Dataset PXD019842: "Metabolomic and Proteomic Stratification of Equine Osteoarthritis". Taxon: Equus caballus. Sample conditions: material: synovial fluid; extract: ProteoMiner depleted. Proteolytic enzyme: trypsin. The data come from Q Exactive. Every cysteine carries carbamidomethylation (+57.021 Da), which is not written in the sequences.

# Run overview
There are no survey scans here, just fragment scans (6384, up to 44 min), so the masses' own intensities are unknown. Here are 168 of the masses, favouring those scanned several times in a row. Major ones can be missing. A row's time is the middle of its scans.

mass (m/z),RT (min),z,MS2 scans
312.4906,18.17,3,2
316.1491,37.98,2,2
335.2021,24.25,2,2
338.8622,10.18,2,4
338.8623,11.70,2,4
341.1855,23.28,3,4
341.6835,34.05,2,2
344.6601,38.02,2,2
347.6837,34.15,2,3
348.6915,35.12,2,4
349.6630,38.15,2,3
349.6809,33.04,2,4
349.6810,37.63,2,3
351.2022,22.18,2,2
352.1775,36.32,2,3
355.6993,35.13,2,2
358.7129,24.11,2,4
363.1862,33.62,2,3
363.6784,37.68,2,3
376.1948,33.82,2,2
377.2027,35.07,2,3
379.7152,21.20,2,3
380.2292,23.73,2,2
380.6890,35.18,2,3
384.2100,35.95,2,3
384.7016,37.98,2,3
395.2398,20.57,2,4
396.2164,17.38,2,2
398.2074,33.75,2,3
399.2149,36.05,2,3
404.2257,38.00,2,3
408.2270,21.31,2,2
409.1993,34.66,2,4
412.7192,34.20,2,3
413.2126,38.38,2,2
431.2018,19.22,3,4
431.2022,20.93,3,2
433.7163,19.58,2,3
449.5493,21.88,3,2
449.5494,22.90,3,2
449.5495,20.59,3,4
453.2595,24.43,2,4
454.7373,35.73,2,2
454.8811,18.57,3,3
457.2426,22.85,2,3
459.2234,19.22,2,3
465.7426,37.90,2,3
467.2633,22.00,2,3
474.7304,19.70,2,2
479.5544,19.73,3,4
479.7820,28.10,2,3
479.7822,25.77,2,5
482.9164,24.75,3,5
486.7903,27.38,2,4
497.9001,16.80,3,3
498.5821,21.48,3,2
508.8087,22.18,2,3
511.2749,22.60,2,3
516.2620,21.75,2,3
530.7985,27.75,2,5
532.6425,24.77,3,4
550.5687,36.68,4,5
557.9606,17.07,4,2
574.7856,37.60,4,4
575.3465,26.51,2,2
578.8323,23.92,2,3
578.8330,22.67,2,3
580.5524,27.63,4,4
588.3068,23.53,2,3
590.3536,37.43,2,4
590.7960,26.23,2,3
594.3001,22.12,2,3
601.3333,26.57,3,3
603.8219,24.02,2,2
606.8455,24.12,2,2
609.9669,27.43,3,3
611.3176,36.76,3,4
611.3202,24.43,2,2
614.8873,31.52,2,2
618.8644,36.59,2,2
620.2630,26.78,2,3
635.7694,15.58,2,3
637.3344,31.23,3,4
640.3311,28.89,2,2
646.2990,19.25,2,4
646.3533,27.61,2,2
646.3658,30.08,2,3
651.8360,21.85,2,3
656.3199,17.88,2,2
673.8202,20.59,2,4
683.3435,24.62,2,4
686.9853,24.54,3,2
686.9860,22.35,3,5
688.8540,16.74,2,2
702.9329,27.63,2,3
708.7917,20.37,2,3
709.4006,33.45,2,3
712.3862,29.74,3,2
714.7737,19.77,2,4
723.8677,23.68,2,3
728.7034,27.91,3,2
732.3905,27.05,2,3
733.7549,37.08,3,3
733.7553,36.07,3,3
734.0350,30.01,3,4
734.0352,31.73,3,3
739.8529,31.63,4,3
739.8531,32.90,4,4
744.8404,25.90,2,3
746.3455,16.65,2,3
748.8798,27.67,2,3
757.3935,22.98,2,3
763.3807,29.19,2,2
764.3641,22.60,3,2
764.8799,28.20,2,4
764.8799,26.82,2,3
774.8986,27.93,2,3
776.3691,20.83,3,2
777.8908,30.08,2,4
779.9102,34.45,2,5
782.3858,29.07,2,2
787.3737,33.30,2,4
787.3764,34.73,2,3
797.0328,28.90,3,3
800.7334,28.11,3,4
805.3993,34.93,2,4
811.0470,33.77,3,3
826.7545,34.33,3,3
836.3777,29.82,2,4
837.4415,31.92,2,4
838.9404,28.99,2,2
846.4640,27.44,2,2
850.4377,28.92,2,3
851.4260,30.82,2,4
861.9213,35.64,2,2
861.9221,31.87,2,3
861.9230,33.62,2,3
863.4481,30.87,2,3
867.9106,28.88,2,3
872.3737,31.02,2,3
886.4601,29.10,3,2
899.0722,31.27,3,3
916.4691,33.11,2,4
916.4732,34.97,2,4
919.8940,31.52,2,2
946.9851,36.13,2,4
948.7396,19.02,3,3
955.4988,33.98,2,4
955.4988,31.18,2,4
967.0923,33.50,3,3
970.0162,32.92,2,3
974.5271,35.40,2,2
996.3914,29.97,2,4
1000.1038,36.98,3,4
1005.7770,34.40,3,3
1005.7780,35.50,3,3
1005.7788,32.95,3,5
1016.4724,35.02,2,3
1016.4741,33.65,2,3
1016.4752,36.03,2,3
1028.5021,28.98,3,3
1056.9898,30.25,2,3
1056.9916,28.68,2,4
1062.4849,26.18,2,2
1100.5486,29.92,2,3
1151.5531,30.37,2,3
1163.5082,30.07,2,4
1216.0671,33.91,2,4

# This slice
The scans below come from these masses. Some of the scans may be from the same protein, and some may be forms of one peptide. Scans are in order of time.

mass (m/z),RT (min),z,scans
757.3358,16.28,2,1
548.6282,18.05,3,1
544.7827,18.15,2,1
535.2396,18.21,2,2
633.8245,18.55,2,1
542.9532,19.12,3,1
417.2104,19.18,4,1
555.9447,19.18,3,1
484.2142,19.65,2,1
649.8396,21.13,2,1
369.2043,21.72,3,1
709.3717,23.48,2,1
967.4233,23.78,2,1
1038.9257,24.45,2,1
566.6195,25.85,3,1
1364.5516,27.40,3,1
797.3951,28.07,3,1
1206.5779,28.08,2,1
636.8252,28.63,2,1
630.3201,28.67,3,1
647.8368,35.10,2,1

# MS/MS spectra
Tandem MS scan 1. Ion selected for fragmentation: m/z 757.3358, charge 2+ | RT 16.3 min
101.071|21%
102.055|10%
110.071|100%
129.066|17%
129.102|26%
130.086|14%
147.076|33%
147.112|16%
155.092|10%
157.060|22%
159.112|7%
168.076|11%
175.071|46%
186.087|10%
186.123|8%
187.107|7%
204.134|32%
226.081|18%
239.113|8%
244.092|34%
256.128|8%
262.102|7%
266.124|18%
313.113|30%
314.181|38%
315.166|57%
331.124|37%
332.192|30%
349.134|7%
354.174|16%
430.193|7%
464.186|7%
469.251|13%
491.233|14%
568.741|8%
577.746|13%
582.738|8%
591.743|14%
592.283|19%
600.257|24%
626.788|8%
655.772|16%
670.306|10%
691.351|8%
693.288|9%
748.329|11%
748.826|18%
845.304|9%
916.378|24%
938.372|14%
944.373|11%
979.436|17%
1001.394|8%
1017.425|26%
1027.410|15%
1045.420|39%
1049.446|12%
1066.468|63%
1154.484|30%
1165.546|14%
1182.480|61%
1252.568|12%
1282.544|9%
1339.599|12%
What each peak is: -
Proposed peptide: no peptide assigned

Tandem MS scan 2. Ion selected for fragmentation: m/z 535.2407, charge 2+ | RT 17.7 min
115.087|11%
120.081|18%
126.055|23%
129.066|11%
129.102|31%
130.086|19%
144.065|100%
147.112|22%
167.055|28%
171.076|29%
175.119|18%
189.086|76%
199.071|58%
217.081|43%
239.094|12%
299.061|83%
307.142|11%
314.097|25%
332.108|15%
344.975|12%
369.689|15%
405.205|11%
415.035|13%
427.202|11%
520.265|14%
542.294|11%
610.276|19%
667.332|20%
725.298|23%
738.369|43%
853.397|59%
What each peak is:
147.11: y1 +K
307.14: y2 +C
520.27: y4 +RG
667.33: y5 +F
738.37: y6 +A
369.69: y6++
853.40: y7 +D
427.20: y7++
217.08: b2 +DT
332.11: b3 +D
129.10: y1-H2O
130.09: y1-NH3
199.07: b2-H2O
314.10: b3-H2O
189.09: a2
120.08: imm. F
Proposed peptide: DTDAFRGCK, probability 99%

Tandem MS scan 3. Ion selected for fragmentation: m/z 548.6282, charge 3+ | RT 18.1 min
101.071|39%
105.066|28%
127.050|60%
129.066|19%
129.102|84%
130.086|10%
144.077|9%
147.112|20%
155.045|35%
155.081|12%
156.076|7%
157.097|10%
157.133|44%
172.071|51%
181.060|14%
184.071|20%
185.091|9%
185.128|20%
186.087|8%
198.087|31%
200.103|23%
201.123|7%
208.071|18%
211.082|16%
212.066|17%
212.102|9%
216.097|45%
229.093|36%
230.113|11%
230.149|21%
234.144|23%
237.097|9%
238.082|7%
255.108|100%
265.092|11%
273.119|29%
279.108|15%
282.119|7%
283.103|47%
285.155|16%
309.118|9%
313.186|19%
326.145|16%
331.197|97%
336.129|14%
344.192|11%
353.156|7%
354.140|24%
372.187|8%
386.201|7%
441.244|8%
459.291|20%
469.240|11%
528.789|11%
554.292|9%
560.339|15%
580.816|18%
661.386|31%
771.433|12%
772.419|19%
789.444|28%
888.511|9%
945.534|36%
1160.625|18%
What each peak is:
147.11: y1 +K
234.14: y2 +S
331.20: y3 +P
459.29: y4 +K
230.15: y4++
560.34: y5 +T
661.39: y6 +T
789.44: y7 +Q
888.51: y8 +V
945.53: y9 +G
1160.63: y11 +SQ
580.82: y11++
172.07: b2 +GN
229.09: b3 +G
129.10: y1-H2O
130.09: y1-NH3
313.19: y3-H2O
157.10: y3-H2O++
771.43: y7-H2O
772.42: y7-NH3
528.79: y10-NH3++
155.05: b2-NH3
211.08: b3-H2O
212.07: b3-NH3
282.12: b4-H2O
283.10: b4-NH3
353.16: b5-H2O
354.14: b5-NH3
144.08: a2
129.07: int. GA
157.13: int. AI-CO
185.09: int. PS
185.13: int. AI
186.09: int. QG
198.09: int. SQ-H2O
200.10: int. GAA
201.12: int. IS
212.10: int. QT-H2O
216.10: int. SQ
230.11: int. QT
255.11: int. SQG-H2O
273.12: int. SQG
285.16: int. QGV
372.19: int. SQGV
386.20: int. ISQG
101.07: imm. Q
Proposed peptide: GNGAAISQGVQTTKPSK, probability 99%

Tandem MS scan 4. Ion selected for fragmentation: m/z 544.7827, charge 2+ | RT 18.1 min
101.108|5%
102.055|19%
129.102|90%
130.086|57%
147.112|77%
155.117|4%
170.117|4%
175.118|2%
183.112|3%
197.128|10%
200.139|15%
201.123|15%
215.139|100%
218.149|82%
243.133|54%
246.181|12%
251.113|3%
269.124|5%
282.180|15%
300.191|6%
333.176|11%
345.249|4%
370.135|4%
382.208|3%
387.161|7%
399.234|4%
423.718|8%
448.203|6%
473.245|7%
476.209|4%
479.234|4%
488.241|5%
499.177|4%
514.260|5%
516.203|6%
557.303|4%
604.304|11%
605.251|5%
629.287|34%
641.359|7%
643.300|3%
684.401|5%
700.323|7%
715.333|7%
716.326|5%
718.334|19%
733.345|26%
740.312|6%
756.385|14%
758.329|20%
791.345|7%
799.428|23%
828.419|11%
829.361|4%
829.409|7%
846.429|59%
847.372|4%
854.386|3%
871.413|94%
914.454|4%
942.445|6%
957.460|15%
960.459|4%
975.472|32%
What each peak is:
175.12: y1 +R
604.30: y5
846.43: y7 +EL
423.72: y7++
975.47: y8 +E
488.24: y8++
243.13: b2 +IE
828.42: y7-H2O
829.41: y7-NH3
957.46: y8-H2O
479.23: y8-H2O++
215.14: a2
101.11: imm. K
102.06: imm. E
Proposed peptide: IEELGDEKR, probability 50%

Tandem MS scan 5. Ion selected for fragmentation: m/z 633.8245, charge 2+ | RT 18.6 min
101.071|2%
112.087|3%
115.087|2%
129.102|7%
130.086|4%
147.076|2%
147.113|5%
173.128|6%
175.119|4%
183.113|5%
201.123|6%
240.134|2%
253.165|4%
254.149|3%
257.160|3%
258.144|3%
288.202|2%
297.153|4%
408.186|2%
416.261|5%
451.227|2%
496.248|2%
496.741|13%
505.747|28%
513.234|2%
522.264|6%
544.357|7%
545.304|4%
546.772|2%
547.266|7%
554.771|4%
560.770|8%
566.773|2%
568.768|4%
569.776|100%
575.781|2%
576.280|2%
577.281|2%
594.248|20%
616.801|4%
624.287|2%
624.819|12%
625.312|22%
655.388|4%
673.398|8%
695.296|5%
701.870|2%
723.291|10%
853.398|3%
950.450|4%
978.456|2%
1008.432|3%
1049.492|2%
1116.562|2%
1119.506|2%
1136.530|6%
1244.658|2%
What each peak is:
147.11: y1 +K
544.36: y4 +LRQ
673.40: y5 +E
577.28: y10++
201.12: b2 +IS
594.25: b6
723.29: b7 +E
496.74: b9++ +LR
560.77: b10++ +Q
129.10: y1-H2O
130.09: y1-NH3
257.16: y2-H2O
258.14: y2-NH3
655.39: y5-H2O
978.46: y8-NH3
1049.49: y9-NH3
1136.53: y10-NH3
568.77: y10-NH3++
183.11: b2-H2O
254.15: b3-H2O
173.13: a2
695.30: a7
624.82: precursor-H2O++
625.31: precursor-NH3++
101.07: imm. Q
112.09: imm. R-NH3
Proposed peptide: ISANADELRQK with a sodium ion in place of a proton (+21.982 Da); the site is not settled, probability 90%

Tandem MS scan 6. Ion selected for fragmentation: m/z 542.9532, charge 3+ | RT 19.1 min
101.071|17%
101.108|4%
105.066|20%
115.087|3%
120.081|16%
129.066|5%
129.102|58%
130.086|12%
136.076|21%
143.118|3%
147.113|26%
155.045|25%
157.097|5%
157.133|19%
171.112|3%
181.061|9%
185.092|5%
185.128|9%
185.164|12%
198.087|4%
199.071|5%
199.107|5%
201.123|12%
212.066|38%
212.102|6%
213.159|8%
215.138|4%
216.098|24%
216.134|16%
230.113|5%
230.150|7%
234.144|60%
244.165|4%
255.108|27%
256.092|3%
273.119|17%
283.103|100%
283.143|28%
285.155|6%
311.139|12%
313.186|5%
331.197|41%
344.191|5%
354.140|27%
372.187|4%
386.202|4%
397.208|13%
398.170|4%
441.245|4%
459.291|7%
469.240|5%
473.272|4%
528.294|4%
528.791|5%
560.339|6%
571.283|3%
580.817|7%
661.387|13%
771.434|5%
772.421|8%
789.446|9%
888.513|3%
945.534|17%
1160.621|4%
Compared with scan 3, this peptide measures about 17.02 Da lighter. Recurring here: that scan's y4++, y5, y6, y7, y8, y9, y11 and y11++. Moved by the same mass: that scan's b2 to 155.05, b3 to 212.07.
What each peak is:
147.11: y1 +K
234.14: y2 +S
331.20: y3 +P
459.29: y4 +K
230.15: y4++
560.34: y5 +T
661.39: y6 +T
789.45: y7 +Q
888.51: y8 +V
945.53: y9 +G
473.27: y9++
1160.62: y11 +SQ
580.82: y11++
155.05: b2 +GN(-nh3)
212.07: b3 +G
283.10: b4 +A
354.14: b5 +A
129.10: y1-H2O
130.09: y1-NH3
216.13: y2-H2O
313.19: y3-H2O
157.10: y3-H2O++
771.43: y7-H2O
772.42: y7-NH3
528.29: y10-H2O++
528.79: y10-NH3++
255.11: a4
129.07: int. GA
157.13: int. AI-CO
185.09: int. PS
185.13: int. AI
198.09: int. SQ-H2O
201.12: int. IS
212.10: int. QT-H2O
216.10: int. SQ
230.11: int. QT
273.12: int. SQG
285.16: int. QGV
372.19: int. SQGV
386.20: int. ISQG
101.07: imm. Q
101.11: imm. K
Proposed peptide: GN(-nh3)GAAISQGVQTTKPSK, probability 75%

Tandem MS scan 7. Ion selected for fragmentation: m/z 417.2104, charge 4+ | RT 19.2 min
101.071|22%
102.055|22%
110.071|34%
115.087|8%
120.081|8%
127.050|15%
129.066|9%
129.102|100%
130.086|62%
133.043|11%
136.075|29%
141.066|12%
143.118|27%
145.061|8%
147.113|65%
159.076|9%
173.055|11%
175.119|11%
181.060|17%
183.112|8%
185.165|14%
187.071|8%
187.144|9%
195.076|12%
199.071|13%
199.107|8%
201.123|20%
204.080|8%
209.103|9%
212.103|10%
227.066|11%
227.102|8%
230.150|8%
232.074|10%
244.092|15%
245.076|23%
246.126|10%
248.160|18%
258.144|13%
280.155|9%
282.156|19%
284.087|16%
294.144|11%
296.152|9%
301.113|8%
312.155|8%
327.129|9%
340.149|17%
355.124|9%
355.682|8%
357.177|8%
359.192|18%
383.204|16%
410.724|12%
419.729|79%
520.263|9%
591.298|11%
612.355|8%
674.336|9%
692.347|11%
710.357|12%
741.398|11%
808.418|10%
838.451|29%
What each peak is:
147.11: y1 +K
248.16: y2 +T
612.36: y5 +RHA
741.40: y6 +E
838.45: y7 +P
419.73: y7++
280.16: y7+++
245.08: b2 +ED
129.10: y1-H2O
130.09: y1-NH3
230.15: y2-H2O
410.72: y7-H2O++
227.07: b2-H2O
340.15: b3-H2O
102.06: a1
244.09: int. GDA
301.11: int. QGD
357.18: int. DLQ
383.20: int. PER
520.26: int. PERH
591.30: int. PERHA
692.35: int. PERHAT
101.07: imm. Q
110.07: imm. H
Proposed peptide: EDLQGDAVPERHATK, probability 90%

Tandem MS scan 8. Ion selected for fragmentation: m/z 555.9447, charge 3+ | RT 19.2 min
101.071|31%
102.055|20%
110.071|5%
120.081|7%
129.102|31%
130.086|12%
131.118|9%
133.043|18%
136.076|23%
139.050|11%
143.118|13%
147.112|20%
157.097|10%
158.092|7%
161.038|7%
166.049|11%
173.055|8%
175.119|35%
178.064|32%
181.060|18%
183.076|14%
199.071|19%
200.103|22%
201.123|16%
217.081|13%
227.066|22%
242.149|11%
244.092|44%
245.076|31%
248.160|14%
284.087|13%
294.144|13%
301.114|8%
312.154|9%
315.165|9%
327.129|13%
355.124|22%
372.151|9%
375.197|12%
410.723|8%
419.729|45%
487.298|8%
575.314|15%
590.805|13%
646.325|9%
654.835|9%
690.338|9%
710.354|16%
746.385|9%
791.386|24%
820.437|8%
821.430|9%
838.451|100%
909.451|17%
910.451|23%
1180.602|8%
Same neutral mass as scan 7, in a different charge state and at about the same time. Recurring here: that scan's b2, y1, y2, y7 and y7++.
What each peak is:
147.11: y1 +K
248.16: y2 +T
838.45: y7
419.73: y7++
1180.60: y11
590.81: y11++
654.84: y12++ +Q
245.08: b2 +ED
129.10: y1-H2O
130.09: y1-NH3
820.44: y7-H2O
821.43: y7-NH3
410.72: y7-H2O++
646.33: y12-NH3++
227.07: b2-H2O
102.06: a1
217.08: a2
244.09: int. GDA
301.11: int. QGD
372.15: int. QGDA
101.07: imm. Q
110.07: imm. H
Proposed peptide: EDLQGDAVPERHATK, probability 90%

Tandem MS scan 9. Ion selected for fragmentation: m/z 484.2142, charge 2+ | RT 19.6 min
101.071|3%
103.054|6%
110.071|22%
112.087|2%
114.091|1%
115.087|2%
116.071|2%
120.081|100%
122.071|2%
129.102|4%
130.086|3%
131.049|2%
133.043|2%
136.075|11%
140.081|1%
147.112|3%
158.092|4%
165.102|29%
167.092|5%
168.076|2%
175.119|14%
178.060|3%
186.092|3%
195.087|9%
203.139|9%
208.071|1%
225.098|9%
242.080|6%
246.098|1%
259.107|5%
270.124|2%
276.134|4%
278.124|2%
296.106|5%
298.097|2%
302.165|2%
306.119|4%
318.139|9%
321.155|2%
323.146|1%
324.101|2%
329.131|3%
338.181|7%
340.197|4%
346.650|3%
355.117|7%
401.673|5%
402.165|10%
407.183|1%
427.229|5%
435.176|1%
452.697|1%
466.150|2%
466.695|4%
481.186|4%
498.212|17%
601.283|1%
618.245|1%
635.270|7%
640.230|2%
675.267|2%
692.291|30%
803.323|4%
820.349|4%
What each peak is:
175.12: y1 +R
338.18: y2 +Y
498.21: y3 +C
635.27: y4 +H
318.14: y4++
692.29: y5 +G
346.65: y5++
820.35: y6 +Q
276.13: b2 +FQ
158.09: y1-NH3
321.16: y2-NH3
481.19: y3-NH3
618.25: y4-NH3
675.27: y5-NH3
803.32: y6-NH3
402.17: y6-NH3++
259.11: b2-NH3
167.09: int. GH-CO
195.09: int. GH
296.11: int. CY-CO
298.10: int. HC
323.15: int. QGH
324.10: int. CY
355.12: int. GHC
101.07: imm. Q
110.07: imm. H
112.09: imm. R-NH3
120.08: imm. F
133.04: imm. C(cam)
136.08: imm. Y
Proposed peptide: FQGHCYR, probability 99%

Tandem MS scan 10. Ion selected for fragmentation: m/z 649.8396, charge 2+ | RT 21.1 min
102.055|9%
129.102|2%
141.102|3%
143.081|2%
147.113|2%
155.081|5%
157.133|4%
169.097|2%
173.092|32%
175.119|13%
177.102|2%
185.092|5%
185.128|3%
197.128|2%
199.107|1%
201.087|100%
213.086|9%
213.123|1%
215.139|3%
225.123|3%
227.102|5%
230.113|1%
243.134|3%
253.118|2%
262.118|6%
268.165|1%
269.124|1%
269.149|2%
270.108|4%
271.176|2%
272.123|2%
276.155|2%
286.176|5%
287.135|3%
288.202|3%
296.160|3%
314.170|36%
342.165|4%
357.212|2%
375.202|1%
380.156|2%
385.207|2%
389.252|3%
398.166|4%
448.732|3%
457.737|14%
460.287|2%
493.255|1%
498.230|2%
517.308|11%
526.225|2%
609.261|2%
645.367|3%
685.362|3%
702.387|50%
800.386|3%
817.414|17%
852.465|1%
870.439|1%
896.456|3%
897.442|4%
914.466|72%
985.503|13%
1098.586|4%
What each peak is:
175.12: y1 +R
288.20: y2 +L
389.25: y3 +T
460.29: y4 +A
517.31: y5 +G
645.37: y6 +Q
702.39: y7 +G
817.41: y8 +D
914.47: y9 +P
457.74: y9++
985.50: y10 +A
493.26: y10++
1098.59: y11 +L
201.09: b2 +AE
314.17: b3 +L
385.21: b4 +A
271.18: y2-NH3
685.36: y7-NH3
800.39: y8-NH3
896.46: y9-H2O
897.44: y9-NH3
448.73: y9-H2O++
296.16: b3-H2O
173.09: a2
286.18: a3
357.21: a4
141.10: int. AP-CO
157.13: int. LA-CO
169.10: int. AP
185.09: int. PD-CO
185.13: int. LA
197.13: int. TL-H2O
213.09: int. PD
215.14: int. TL
225.12: int. EL-H2O
230.11: int. GAT
243.13: int. EL
270.11: int. PDG
398.17: int. PDGQ
526.23: int. PDGQGA
102.06: imm. E
Proposed peptide: AELAPDGQGATLR, probability 99%

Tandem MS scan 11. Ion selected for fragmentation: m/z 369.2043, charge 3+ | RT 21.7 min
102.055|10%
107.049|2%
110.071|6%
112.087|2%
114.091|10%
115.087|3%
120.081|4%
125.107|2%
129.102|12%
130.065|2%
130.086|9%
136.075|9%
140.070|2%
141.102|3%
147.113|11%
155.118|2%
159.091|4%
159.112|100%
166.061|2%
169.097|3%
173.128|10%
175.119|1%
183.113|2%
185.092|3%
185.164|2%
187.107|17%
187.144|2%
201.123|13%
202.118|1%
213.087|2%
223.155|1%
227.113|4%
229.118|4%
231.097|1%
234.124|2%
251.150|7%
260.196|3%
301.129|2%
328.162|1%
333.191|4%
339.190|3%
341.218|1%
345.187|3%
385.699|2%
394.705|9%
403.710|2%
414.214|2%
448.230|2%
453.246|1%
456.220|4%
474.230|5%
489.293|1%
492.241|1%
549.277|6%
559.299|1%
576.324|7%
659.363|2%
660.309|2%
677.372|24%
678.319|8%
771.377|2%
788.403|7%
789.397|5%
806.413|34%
What each peak is:
147.11: y1 +K
333.19: y2 +W
489.29: y3 +R
576.32: y4 +S
677.37: y5 +T
339.19: y5++
806.41: y6 +E
403.71: y6++
453.25: y7++ +V
201.12: b2 +LS
129.10: y1-H2O
130.09: y1-NH3
559.30: y4-NH3
659.36: y5-H2O
788.40: y6-H2O
394.71: y6-H2O++
183.11: b2-H2O
173.13: a2
345.19: int. TSR
474.23: int. ETSR
102.06: imm. E
112.09: imm. R-NH3
159.09: imm. W
Proposed peptide: LSVETSRWK, probability 99%

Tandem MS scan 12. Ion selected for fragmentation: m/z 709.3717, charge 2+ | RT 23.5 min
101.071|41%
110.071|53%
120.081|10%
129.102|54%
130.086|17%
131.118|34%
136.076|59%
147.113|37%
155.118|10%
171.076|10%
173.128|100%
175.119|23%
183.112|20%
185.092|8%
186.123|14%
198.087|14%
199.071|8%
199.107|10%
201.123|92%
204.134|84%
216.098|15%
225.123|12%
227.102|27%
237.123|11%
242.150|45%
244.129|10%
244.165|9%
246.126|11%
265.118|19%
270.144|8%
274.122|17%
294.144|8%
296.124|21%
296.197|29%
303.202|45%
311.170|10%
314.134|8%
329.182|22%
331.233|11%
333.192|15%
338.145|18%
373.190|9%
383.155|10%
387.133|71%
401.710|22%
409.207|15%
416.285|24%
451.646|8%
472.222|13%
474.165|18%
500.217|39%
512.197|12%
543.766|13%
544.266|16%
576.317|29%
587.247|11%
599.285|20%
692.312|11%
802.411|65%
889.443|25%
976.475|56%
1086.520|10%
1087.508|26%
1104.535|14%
What each peak is:
147.11: y1 +K
204.13: y2 +G
303.20: y3 +V
416.29: y4 +I
576.32: y5 +C
802.41: y7 +PE
401.71: y7++
889.44: y8 +S
976.48: y9 +S
1104.54: y10 +Q
201.12: b2 +LS
129.10: y1-H2O
130.09: y1-NH3
186.12: y2-H2O
1086.52: y10-H2O
1087.51: y10-NH3
543.77: y10-H2O++
183.11: b2-H2O
296.20: b3-H2O
173.13: a2
185.09: int. SP
198.09: int. QS-H2O
199.11: int. PE-CO
216.10: int. QS
227.10: int. PE
242.15: int. IQ
246.13: int. CI-CO
274.12: int. CI
296.12: int. SPE-H2O
311.17: int. SIQ-H2O
314.13: int. SPE
329.18: int. SIQ
373.19: int. CIV
387.13: int. PEC
474.17: int. SPEC
500.22: int. PECI
599.29: int. PECIV
101.07: imm. Q
544.27: y10-H2O++ isotope
Proposed peptide: LSIQSSPECIVGK, probability 99%

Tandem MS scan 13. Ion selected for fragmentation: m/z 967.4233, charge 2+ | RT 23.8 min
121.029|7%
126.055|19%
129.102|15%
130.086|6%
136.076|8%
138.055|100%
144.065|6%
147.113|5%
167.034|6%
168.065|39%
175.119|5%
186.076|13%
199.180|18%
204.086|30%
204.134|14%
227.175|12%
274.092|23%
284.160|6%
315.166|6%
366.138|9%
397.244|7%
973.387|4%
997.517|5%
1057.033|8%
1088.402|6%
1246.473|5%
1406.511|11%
What each peak is:
147.11: y1 +K
204.13: y2 +G
973.39: y8
1088.40: y9 +D
1246.47: y11 +SA
1406.51: y12 +C
227.18: b2 +LL
129.10: y1-H2O
130.09: y1-NH3
397.24: b4-H2O
199.18: a2
Proposed peptide: LLSTLCSADVCQCAEGK + a sodium ion in place of a proton (+21.982 Da) (site open), probability 40%

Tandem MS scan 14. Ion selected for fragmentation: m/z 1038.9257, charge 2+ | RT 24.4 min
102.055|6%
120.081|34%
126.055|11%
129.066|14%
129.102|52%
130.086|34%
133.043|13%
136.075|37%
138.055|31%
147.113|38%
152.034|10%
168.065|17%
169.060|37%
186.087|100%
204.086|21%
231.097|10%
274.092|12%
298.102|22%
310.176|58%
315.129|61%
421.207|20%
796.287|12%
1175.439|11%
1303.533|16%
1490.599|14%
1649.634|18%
What each peak is:
147.11: y1 +K
310.18: y2 +Y
1303.53: y10
1649.63: y13 +CAD
186.09: b2 +GQ
315.13: b3 +E
129.10: y1-H2O
130.09: y1-NH3
421.21: y3-H2O
169.06: b2-NH3
298.10: b3-NH3
231.10: int. TE
102.06: imm. E
120.08: imm. F
133.04: imm. C(cam)
136.08: imm. Y
Proposed peptide: GQELCADYSENTFTEYK, carrying a sodium ion in place of a proton (+21.982 Da) at an undetermined site, probability 40%

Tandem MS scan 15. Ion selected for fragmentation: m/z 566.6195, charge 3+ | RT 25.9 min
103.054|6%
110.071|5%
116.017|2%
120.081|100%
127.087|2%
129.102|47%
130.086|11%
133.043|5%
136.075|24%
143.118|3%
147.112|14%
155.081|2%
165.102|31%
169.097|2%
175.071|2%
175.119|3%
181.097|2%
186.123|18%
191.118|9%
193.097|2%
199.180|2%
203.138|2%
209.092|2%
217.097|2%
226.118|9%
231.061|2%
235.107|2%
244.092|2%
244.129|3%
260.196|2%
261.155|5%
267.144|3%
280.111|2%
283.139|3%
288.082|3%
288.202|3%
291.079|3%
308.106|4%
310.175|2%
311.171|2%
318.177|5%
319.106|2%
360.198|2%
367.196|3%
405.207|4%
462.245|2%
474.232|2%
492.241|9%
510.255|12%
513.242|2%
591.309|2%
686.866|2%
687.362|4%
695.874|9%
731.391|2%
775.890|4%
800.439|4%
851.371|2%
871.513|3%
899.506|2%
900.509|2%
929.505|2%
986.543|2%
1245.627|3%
What each peak is:
147.11: y1 +K
261.16: y2 +N
318.18: y3 +G
405.21: y4 +S
492.24: y5 +S
591.31: y6 +V
929.51: y10
695.87: y14++
775.89: y15++ +C
308.11: b2 +FC
129.10: y1-H2O
130.09: y1-NH3
244.13: y2-NH3
474.23: y5-H2O
687.36: y7-NH3
686.87: y14-H2O++
280.11: a2
127.09: int. PG-CO
155.08: int. PG
175.07: int. SS
226.12: int. PGA
319.11: int. CGT
462.25: int. GTFR
120.08: imm. F
133.04: imm. C(cam)
Proposed peptide: FCGTFRPGALVSSGNK, probability 99%

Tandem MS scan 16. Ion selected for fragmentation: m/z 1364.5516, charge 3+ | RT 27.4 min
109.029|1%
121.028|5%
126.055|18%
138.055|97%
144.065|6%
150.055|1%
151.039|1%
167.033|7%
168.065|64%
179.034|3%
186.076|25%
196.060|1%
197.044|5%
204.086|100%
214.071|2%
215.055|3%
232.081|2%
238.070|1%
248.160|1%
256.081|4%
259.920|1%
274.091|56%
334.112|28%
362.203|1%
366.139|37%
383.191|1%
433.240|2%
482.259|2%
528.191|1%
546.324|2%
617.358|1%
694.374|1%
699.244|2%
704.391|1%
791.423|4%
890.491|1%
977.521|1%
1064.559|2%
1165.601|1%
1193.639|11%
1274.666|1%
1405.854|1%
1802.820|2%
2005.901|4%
What each peak is:
248.16: y2 +TK
362.20: y3 +N
433.24: y4 +A
546.32: y5 +L
617.36: y6 +A
704.39: y7 +S
791.42: y8 +S
890.49: y9 +V
977.52: y10 +S
1064.56: y11 +S
1165.60: y12 +T
138.06: HexNAc fragment
144.07: HexNAc fragment
168.07: HexNAc-2H2O
186.08: HexNAc-H2O
204.09: HexNAc
274.09: NeuAc-H2O
366.14: HexHexNAc
528.19: Hex2HexNAc
1802.82: Y0
2005.90: Y1
Proposed peptide: DFNCTTSSVSSALANTK carrying about 2288 Da of N-glycan of unsettled composition, taking the precursor as the M+1 isotope peak, probability 90%

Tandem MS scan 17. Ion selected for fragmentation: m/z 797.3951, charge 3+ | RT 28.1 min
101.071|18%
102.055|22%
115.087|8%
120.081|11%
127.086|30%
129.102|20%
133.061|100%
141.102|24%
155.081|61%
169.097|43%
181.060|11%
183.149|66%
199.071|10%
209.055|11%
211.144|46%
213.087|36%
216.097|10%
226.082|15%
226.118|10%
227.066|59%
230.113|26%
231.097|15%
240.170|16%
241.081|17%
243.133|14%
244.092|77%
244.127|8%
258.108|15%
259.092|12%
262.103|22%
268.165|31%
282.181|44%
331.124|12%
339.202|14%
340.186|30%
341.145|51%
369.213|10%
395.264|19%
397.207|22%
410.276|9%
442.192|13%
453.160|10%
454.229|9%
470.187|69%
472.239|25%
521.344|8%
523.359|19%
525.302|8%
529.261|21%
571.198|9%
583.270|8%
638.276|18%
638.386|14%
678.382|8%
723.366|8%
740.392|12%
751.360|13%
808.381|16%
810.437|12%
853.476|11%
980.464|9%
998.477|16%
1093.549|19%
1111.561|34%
What each peak is:
133.06: y1 +N
262.10: y2 +E
472.24: y4 +PL
529.26: y5 +G
810.44: y8 +PAL
259.09: b2 +EE
998.48: b9
1111.56: b10 +L
244.09: y2-H2O
454.23: y4-H2O
241.08: b2-H2O
571.20: b5-H2O
980.46: b9-H2O
1093.55: b10-H2O
102.06: a1
231.10: a2
268.17: int. LGP
282.18: int. PLA
331.12: int. SQD
339.20: int. PALG
340.19: int. PLE
341.15: int. PDQ
395.26: int. PLAL
397.21: int. ALPD
410.28: int. KPLA
470.19: int. PDQE
638.28: int. PDQEPA
101.07: imm. Q
Proposed peptide: EESQDKPLALPDQEPALGPLEN, probability 90%

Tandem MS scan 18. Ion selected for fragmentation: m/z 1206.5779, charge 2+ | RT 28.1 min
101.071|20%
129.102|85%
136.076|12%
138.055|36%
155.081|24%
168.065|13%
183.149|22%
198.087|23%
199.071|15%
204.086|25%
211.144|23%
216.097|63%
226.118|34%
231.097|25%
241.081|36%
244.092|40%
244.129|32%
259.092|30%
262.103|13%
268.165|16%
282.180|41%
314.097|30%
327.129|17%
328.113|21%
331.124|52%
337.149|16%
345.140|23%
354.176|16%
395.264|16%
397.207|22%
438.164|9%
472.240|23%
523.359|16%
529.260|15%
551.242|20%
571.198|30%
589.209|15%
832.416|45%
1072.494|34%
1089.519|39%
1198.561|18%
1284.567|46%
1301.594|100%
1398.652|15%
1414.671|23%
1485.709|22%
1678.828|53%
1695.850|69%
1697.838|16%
What each peak is:
262.10: y2 +EN
472.24: y4 +PL
529.26: y5 +G
1089.52: y10
1301.59: y12 +PD
1414.67: y13 +L
1485.71: y14 +A
1695.85: y16 +PL
259.09: b2 +EE
589.21: b5 +SQD
244.09: y2-H2O
1072.49: y10-NH3
1284.57: y12-NH3
1678.83: y16-NH3
241.08: b2-H2O
328.11: b3-H2O
571.20: b5-H2O
231.10: a2
155.08: int. GP
183.15: int. PL-CO
198.09: int. SQ-H2O
211.14: int. PL
216.10: int. SQ
244.13: int. DK
268.17: int. LGP
282.18: int. PLA
327.13: int. ESQ-H2O
331.12: int. SQD
345.14: int. ESQ
395.26: int. PLAL
397.21: int. ALPD
101.07: imm. Q
Proposed peptide: EESQDKPLALPDQEPALGPLEN and a sodium ion in place of a proton (+21.982 Da), position not fixed by the fragments, probability 40%

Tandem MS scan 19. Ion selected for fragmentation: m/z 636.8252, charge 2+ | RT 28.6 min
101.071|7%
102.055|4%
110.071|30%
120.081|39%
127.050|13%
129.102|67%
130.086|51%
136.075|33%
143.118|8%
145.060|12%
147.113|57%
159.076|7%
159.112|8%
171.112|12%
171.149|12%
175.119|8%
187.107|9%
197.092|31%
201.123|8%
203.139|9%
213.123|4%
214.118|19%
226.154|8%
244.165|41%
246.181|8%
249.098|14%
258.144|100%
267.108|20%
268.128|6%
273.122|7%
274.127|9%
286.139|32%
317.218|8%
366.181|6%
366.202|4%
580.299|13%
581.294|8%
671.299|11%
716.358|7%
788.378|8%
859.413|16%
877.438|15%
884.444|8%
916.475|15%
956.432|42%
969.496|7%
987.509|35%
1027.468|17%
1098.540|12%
What each peak is: -
Proposed peptide: unidentified

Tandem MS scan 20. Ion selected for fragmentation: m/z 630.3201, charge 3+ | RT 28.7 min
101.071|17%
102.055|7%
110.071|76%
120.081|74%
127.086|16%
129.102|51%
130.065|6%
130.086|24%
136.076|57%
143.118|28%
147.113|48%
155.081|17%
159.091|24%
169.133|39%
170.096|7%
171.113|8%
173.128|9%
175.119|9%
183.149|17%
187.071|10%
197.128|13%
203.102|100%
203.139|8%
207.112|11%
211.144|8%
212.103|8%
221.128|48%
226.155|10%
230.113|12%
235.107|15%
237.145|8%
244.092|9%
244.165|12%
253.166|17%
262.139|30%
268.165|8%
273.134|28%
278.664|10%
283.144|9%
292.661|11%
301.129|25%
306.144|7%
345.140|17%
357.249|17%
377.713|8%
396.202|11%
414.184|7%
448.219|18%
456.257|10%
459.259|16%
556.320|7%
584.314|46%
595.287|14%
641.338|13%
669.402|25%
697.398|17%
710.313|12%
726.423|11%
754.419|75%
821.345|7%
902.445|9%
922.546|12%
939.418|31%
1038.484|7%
What each peak is: -
Proposed peptide: unassigned

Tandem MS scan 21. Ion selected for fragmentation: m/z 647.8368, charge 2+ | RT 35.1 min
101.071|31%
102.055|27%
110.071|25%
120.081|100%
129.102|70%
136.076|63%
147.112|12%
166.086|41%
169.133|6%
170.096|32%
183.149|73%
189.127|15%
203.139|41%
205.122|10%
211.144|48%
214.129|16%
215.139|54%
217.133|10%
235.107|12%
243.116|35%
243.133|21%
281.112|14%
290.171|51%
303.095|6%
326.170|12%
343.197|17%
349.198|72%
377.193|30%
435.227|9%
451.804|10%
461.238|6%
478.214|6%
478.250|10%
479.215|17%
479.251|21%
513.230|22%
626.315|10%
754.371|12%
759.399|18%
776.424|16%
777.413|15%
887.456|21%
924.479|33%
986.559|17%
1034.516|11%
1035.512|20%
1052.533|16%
What each peak is:
166.09: y1 +F
303.10: y2 +D(na)
513.23: y4 +PL
626.32: y5 +L
754.37: y6 +Q
924.48: y8 +GI
1052.53: y9 +Q
243.13: b2 +LE
1035.51: y9-NH3
215.14: a2
343.20: a3
461.24: int. LPLD(na)
101.07: imm. Q
102.06: imm. E
120.08: imm. F
Proposed peptide: LEQGIQLPLDF with a sodium ion in place of a proton (+21.982 Da); the site is not settled, probability 90%

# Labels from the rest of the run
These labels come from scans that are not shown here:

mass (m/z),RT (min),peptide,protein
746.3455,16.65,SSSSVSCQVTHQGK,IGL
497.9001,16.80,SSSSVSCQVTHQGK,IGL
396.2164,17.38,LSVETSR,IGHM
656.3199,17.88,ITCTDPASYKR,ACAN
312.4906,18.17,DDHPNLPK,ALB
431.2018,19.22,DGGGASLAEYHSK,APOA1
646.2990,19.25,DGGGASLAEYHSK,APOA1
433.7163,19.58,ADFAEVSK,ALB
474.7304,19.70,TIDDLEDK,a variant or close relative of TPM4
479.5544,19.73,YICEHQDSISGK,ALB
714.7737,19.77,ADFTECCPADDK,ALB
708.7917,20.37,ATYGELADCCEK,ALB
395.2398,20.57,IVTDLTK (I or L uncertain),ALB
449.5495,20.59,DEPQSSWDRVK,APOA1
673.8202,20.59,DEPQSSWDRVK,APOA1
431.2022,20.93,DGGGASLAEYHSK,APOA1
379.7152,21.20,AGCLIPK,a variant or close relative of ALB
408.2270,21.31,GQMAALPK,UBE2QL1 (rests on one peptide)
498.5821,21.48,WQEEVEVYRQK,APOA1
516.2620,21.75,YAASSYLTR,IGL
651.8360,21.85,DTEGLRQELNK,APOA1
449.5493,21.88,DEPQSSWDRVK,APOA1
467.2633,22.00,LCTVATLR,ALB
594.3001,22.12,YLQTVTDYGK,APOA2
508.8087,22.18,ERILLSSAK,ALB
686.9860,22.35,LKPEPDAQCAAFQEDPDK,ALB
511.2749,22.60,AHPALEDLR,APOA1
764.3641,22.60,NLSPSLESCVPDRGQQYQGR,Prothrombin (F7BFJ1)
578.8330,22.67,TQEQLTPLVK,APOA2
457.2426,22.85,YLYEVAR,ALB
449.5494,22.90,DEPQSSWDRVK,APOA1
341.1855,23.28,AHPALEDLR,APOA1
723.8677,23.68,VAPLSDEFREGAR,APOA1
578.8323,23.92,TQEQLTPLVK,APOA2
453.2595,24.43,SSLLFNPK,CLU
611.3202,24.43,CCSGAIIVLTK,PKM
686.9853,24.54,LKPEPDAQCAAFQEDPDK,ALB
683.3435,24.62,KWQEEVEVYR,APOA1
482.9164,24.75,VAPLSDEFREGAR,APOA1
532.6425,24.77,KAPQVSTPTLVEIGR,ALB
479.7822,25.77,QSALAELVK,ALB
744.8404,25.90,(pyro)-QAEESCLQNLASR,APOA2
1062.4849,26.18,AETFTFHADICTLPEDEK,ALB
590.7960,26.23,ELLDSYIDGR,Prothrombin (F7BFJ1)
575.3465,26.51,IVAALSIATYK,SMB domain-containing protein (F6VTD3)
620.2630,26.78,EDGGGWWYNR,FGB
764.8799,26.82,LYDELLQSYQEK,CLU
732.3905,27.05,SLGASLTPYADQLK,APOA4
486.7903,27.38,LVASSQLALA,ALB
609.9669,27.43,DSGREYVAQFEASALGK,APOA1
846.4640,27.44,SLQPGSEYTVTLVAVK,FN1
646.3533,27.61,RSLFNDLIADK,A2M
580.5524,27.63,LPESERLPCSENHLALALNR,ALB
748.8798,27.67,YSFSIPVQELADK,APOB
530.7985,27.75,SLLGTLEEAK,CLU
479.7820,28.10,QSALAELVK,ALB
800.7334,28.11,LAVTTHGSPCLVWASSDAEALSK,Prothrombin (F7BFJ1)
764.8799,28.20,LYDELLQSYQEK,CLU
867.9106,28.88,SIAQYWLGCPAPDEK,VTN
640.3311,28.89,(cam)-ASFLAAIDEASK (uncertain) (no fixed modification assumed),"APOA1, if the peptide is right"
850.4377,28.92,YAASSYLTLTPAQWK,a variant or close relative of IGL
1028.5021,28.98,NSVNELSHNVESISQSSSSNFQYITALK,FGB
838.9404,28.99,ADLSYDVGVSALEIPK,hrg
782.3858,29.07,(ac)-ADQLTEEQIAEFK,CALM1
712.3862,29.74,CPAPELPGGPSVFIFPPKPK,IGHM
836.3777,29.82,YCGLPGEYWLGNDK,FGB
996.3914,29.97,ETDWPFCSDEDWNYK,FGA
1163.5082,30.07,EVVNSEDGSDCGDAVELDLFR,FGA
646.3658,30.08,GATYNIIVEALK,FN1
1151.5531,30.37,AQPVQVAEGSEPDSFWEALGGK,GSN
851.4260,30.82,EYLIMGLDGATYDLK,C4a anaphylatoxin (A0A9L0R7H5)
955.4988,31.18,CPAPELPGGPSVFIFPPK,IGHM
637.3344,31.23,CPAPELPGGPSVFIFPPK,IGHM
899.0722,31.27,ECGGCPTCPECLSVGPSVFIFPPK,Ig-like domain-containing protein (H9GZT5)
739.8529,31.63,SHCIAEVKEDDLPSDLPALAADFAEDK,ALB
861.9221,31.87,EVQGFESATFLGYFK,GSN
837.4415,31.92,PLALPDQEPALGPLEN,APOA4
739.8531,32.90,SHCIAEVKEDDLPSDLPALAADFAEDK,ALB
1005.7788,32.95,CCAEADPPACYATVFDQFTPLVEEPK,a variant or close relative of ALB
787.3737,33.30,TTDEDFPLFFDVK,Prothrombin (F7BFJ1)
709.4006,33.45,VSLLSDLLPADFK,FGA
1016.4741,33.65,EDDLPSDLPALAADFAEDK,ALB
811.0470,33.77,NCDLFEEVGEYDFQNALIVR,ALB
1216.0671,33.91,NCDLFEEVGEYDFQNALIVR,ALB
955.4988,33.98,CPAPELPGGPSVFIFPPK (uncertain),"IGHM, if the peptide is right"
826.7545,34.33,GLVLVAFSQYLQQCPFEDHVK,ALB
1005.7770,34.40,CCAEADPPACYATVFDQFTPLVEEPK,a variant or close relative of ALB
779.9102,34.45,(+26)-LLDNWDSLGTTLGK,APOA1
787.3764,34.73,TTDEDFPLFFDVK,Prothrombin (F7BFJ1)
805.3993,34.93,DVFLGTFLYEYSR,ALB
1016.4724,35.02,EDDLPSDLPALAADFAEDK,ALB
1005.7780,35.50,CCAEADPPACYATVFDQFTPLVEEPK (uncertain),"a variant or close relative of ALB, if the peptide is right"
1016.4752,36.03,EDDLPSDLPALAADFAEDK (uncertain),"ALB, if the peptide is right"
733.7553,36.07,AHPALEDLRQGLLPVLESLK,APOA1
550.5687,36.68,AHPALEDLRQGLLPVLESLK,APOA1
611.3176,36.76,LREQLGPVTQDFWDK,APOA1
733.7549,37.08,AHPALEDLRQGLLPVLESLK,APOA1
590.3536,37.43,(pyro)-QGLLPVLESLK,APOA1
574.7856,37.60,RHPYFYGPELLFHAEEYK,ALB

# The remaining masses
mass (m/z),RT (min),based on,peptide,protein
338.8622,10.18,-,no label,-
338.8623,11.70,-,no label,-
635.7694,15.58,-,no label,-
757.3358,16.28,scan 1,no label,-
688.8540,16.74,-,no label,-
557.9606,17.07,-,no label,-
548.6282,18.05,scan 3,GNGAAISQGVQTTKPSK,IGL
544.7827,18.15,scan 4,IEELGDEKR (only a guess),-
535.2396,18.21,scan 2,DTDAFRGCK,CHAD
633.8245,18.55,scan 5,ISANADELRQK with a sodium ion in place of a proton (+21.982 Da) (unlocalised),APOA4
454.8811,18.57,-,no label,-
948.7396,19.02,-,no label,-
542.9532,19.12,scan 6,GN(-nh3)GAAISQGVQTTKPSK (uncertain),"IGL, if the peptide is right"
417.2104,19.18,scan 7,EDLQGDAVPERHATK,SERPINA1
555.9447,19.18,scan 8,EDLQGDAVPERHATK,SERPINA1
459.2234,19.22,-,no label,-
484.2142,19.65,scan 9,FQGHCYR,ACAN
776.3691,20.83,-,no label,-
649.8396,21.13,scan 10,AELAPDGQGATLR,BPIFA2
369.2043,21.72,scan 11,LSVETSRWK,IGHM
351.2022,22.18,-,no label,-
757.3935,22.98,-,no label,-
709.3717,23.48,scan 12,LSIQSSPECIVGK,F13A1
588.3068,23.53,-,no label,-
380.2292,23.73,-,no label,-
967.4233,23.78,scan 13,LLSTLCSADVCQCAEGK + a sodium ion in place of a proton (+21.982 Da) (site open) (only a guess),"C4a anaphylatoxin (A0A9L0R7H5), if the peptide is right"
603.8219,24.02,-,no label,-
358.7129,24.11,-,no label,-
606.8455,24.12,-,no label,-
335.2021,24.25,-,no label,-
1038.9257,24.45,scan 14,GQELCADYSENTFTEYK + a sodium ion in place of a proton (+21.982 Da) (site open) (only a guess),"Vitamin D-binding protein (F6T0P6), if the peptide is right"
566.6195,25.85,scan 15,FCGTFRPGALVSSGNK,PCOLCE2
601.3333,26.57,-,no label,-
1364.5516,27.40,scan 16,"DFNCTTSSVSSALANTK with an N-glycan of about 2288 Da, composition not settled, taking the precursor as the M+1 isotope peak",hrg
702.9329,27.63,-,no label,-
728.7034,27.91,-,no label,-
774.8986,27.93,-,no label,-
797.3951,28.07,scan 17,EESQDKPLALPDQEPALGPLEN,APOA4
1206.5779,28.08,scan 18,"EESQDKPLALPDQEPALGPLEN plus a sodium ion in place of a proton (+21.982 Da), site not determined (only a guess)","APOA4, if the peptide is right"
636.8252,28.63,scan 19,no label,-
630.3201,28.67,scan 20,no label,-
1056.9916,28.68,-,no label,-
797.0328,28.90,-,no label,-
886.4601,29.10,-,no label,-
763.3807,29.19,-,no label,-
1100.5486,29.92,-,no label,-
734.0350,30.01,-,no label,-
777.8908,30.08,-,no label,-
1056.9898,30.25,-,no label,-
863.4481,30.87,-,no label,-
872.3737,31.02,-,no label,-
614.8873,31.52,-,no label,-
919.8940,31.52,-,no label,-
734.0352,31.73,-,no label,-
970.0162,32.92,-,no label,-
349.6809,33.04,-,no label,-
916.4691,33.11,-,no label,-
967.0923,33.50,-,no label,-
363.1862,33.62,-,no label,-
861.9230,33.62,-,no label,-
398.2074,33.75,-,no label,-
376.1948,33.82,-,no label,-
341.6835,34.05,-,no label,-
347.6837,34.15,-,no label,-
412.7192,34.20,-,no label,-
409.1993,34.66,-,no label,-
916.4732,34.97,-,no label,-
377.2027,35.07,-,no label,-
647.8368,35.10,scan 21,"LEQGIQLPLDF, carrying a sodium ion in place of a proton (+21.982 Da) at an undetermined site",a variant or close relative of BPIFA2
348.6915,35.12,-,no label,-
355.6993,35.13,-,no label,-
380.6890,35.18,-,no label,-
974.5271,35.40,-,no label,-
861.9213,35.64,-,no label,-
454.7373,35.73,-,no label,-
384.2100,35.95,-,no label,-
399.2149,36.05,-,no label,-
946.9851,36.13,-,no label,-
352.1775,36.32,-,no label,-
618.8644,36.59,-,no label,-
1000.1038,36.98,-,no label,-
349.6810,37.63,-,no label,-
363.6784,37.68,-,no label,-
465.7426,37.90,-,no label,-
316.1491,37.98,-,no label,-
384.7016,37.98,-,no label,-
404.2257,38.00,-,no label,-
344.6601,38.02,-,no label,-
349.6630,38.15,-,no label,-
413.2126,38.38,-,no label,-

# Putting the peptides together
- Scans 5 and 17: 2 peptides of Apolipoprotein A-IV (APOA4, A0A5F5PEE6). These scans cover residues 256-266 and 360-381 of its 381 residues. Scan 18 may belong here too.
- Scans 10 and 21: 2 peptides of BPI fold containing family A member 2 (BPIFA2, F7DU87) or of its close relatives.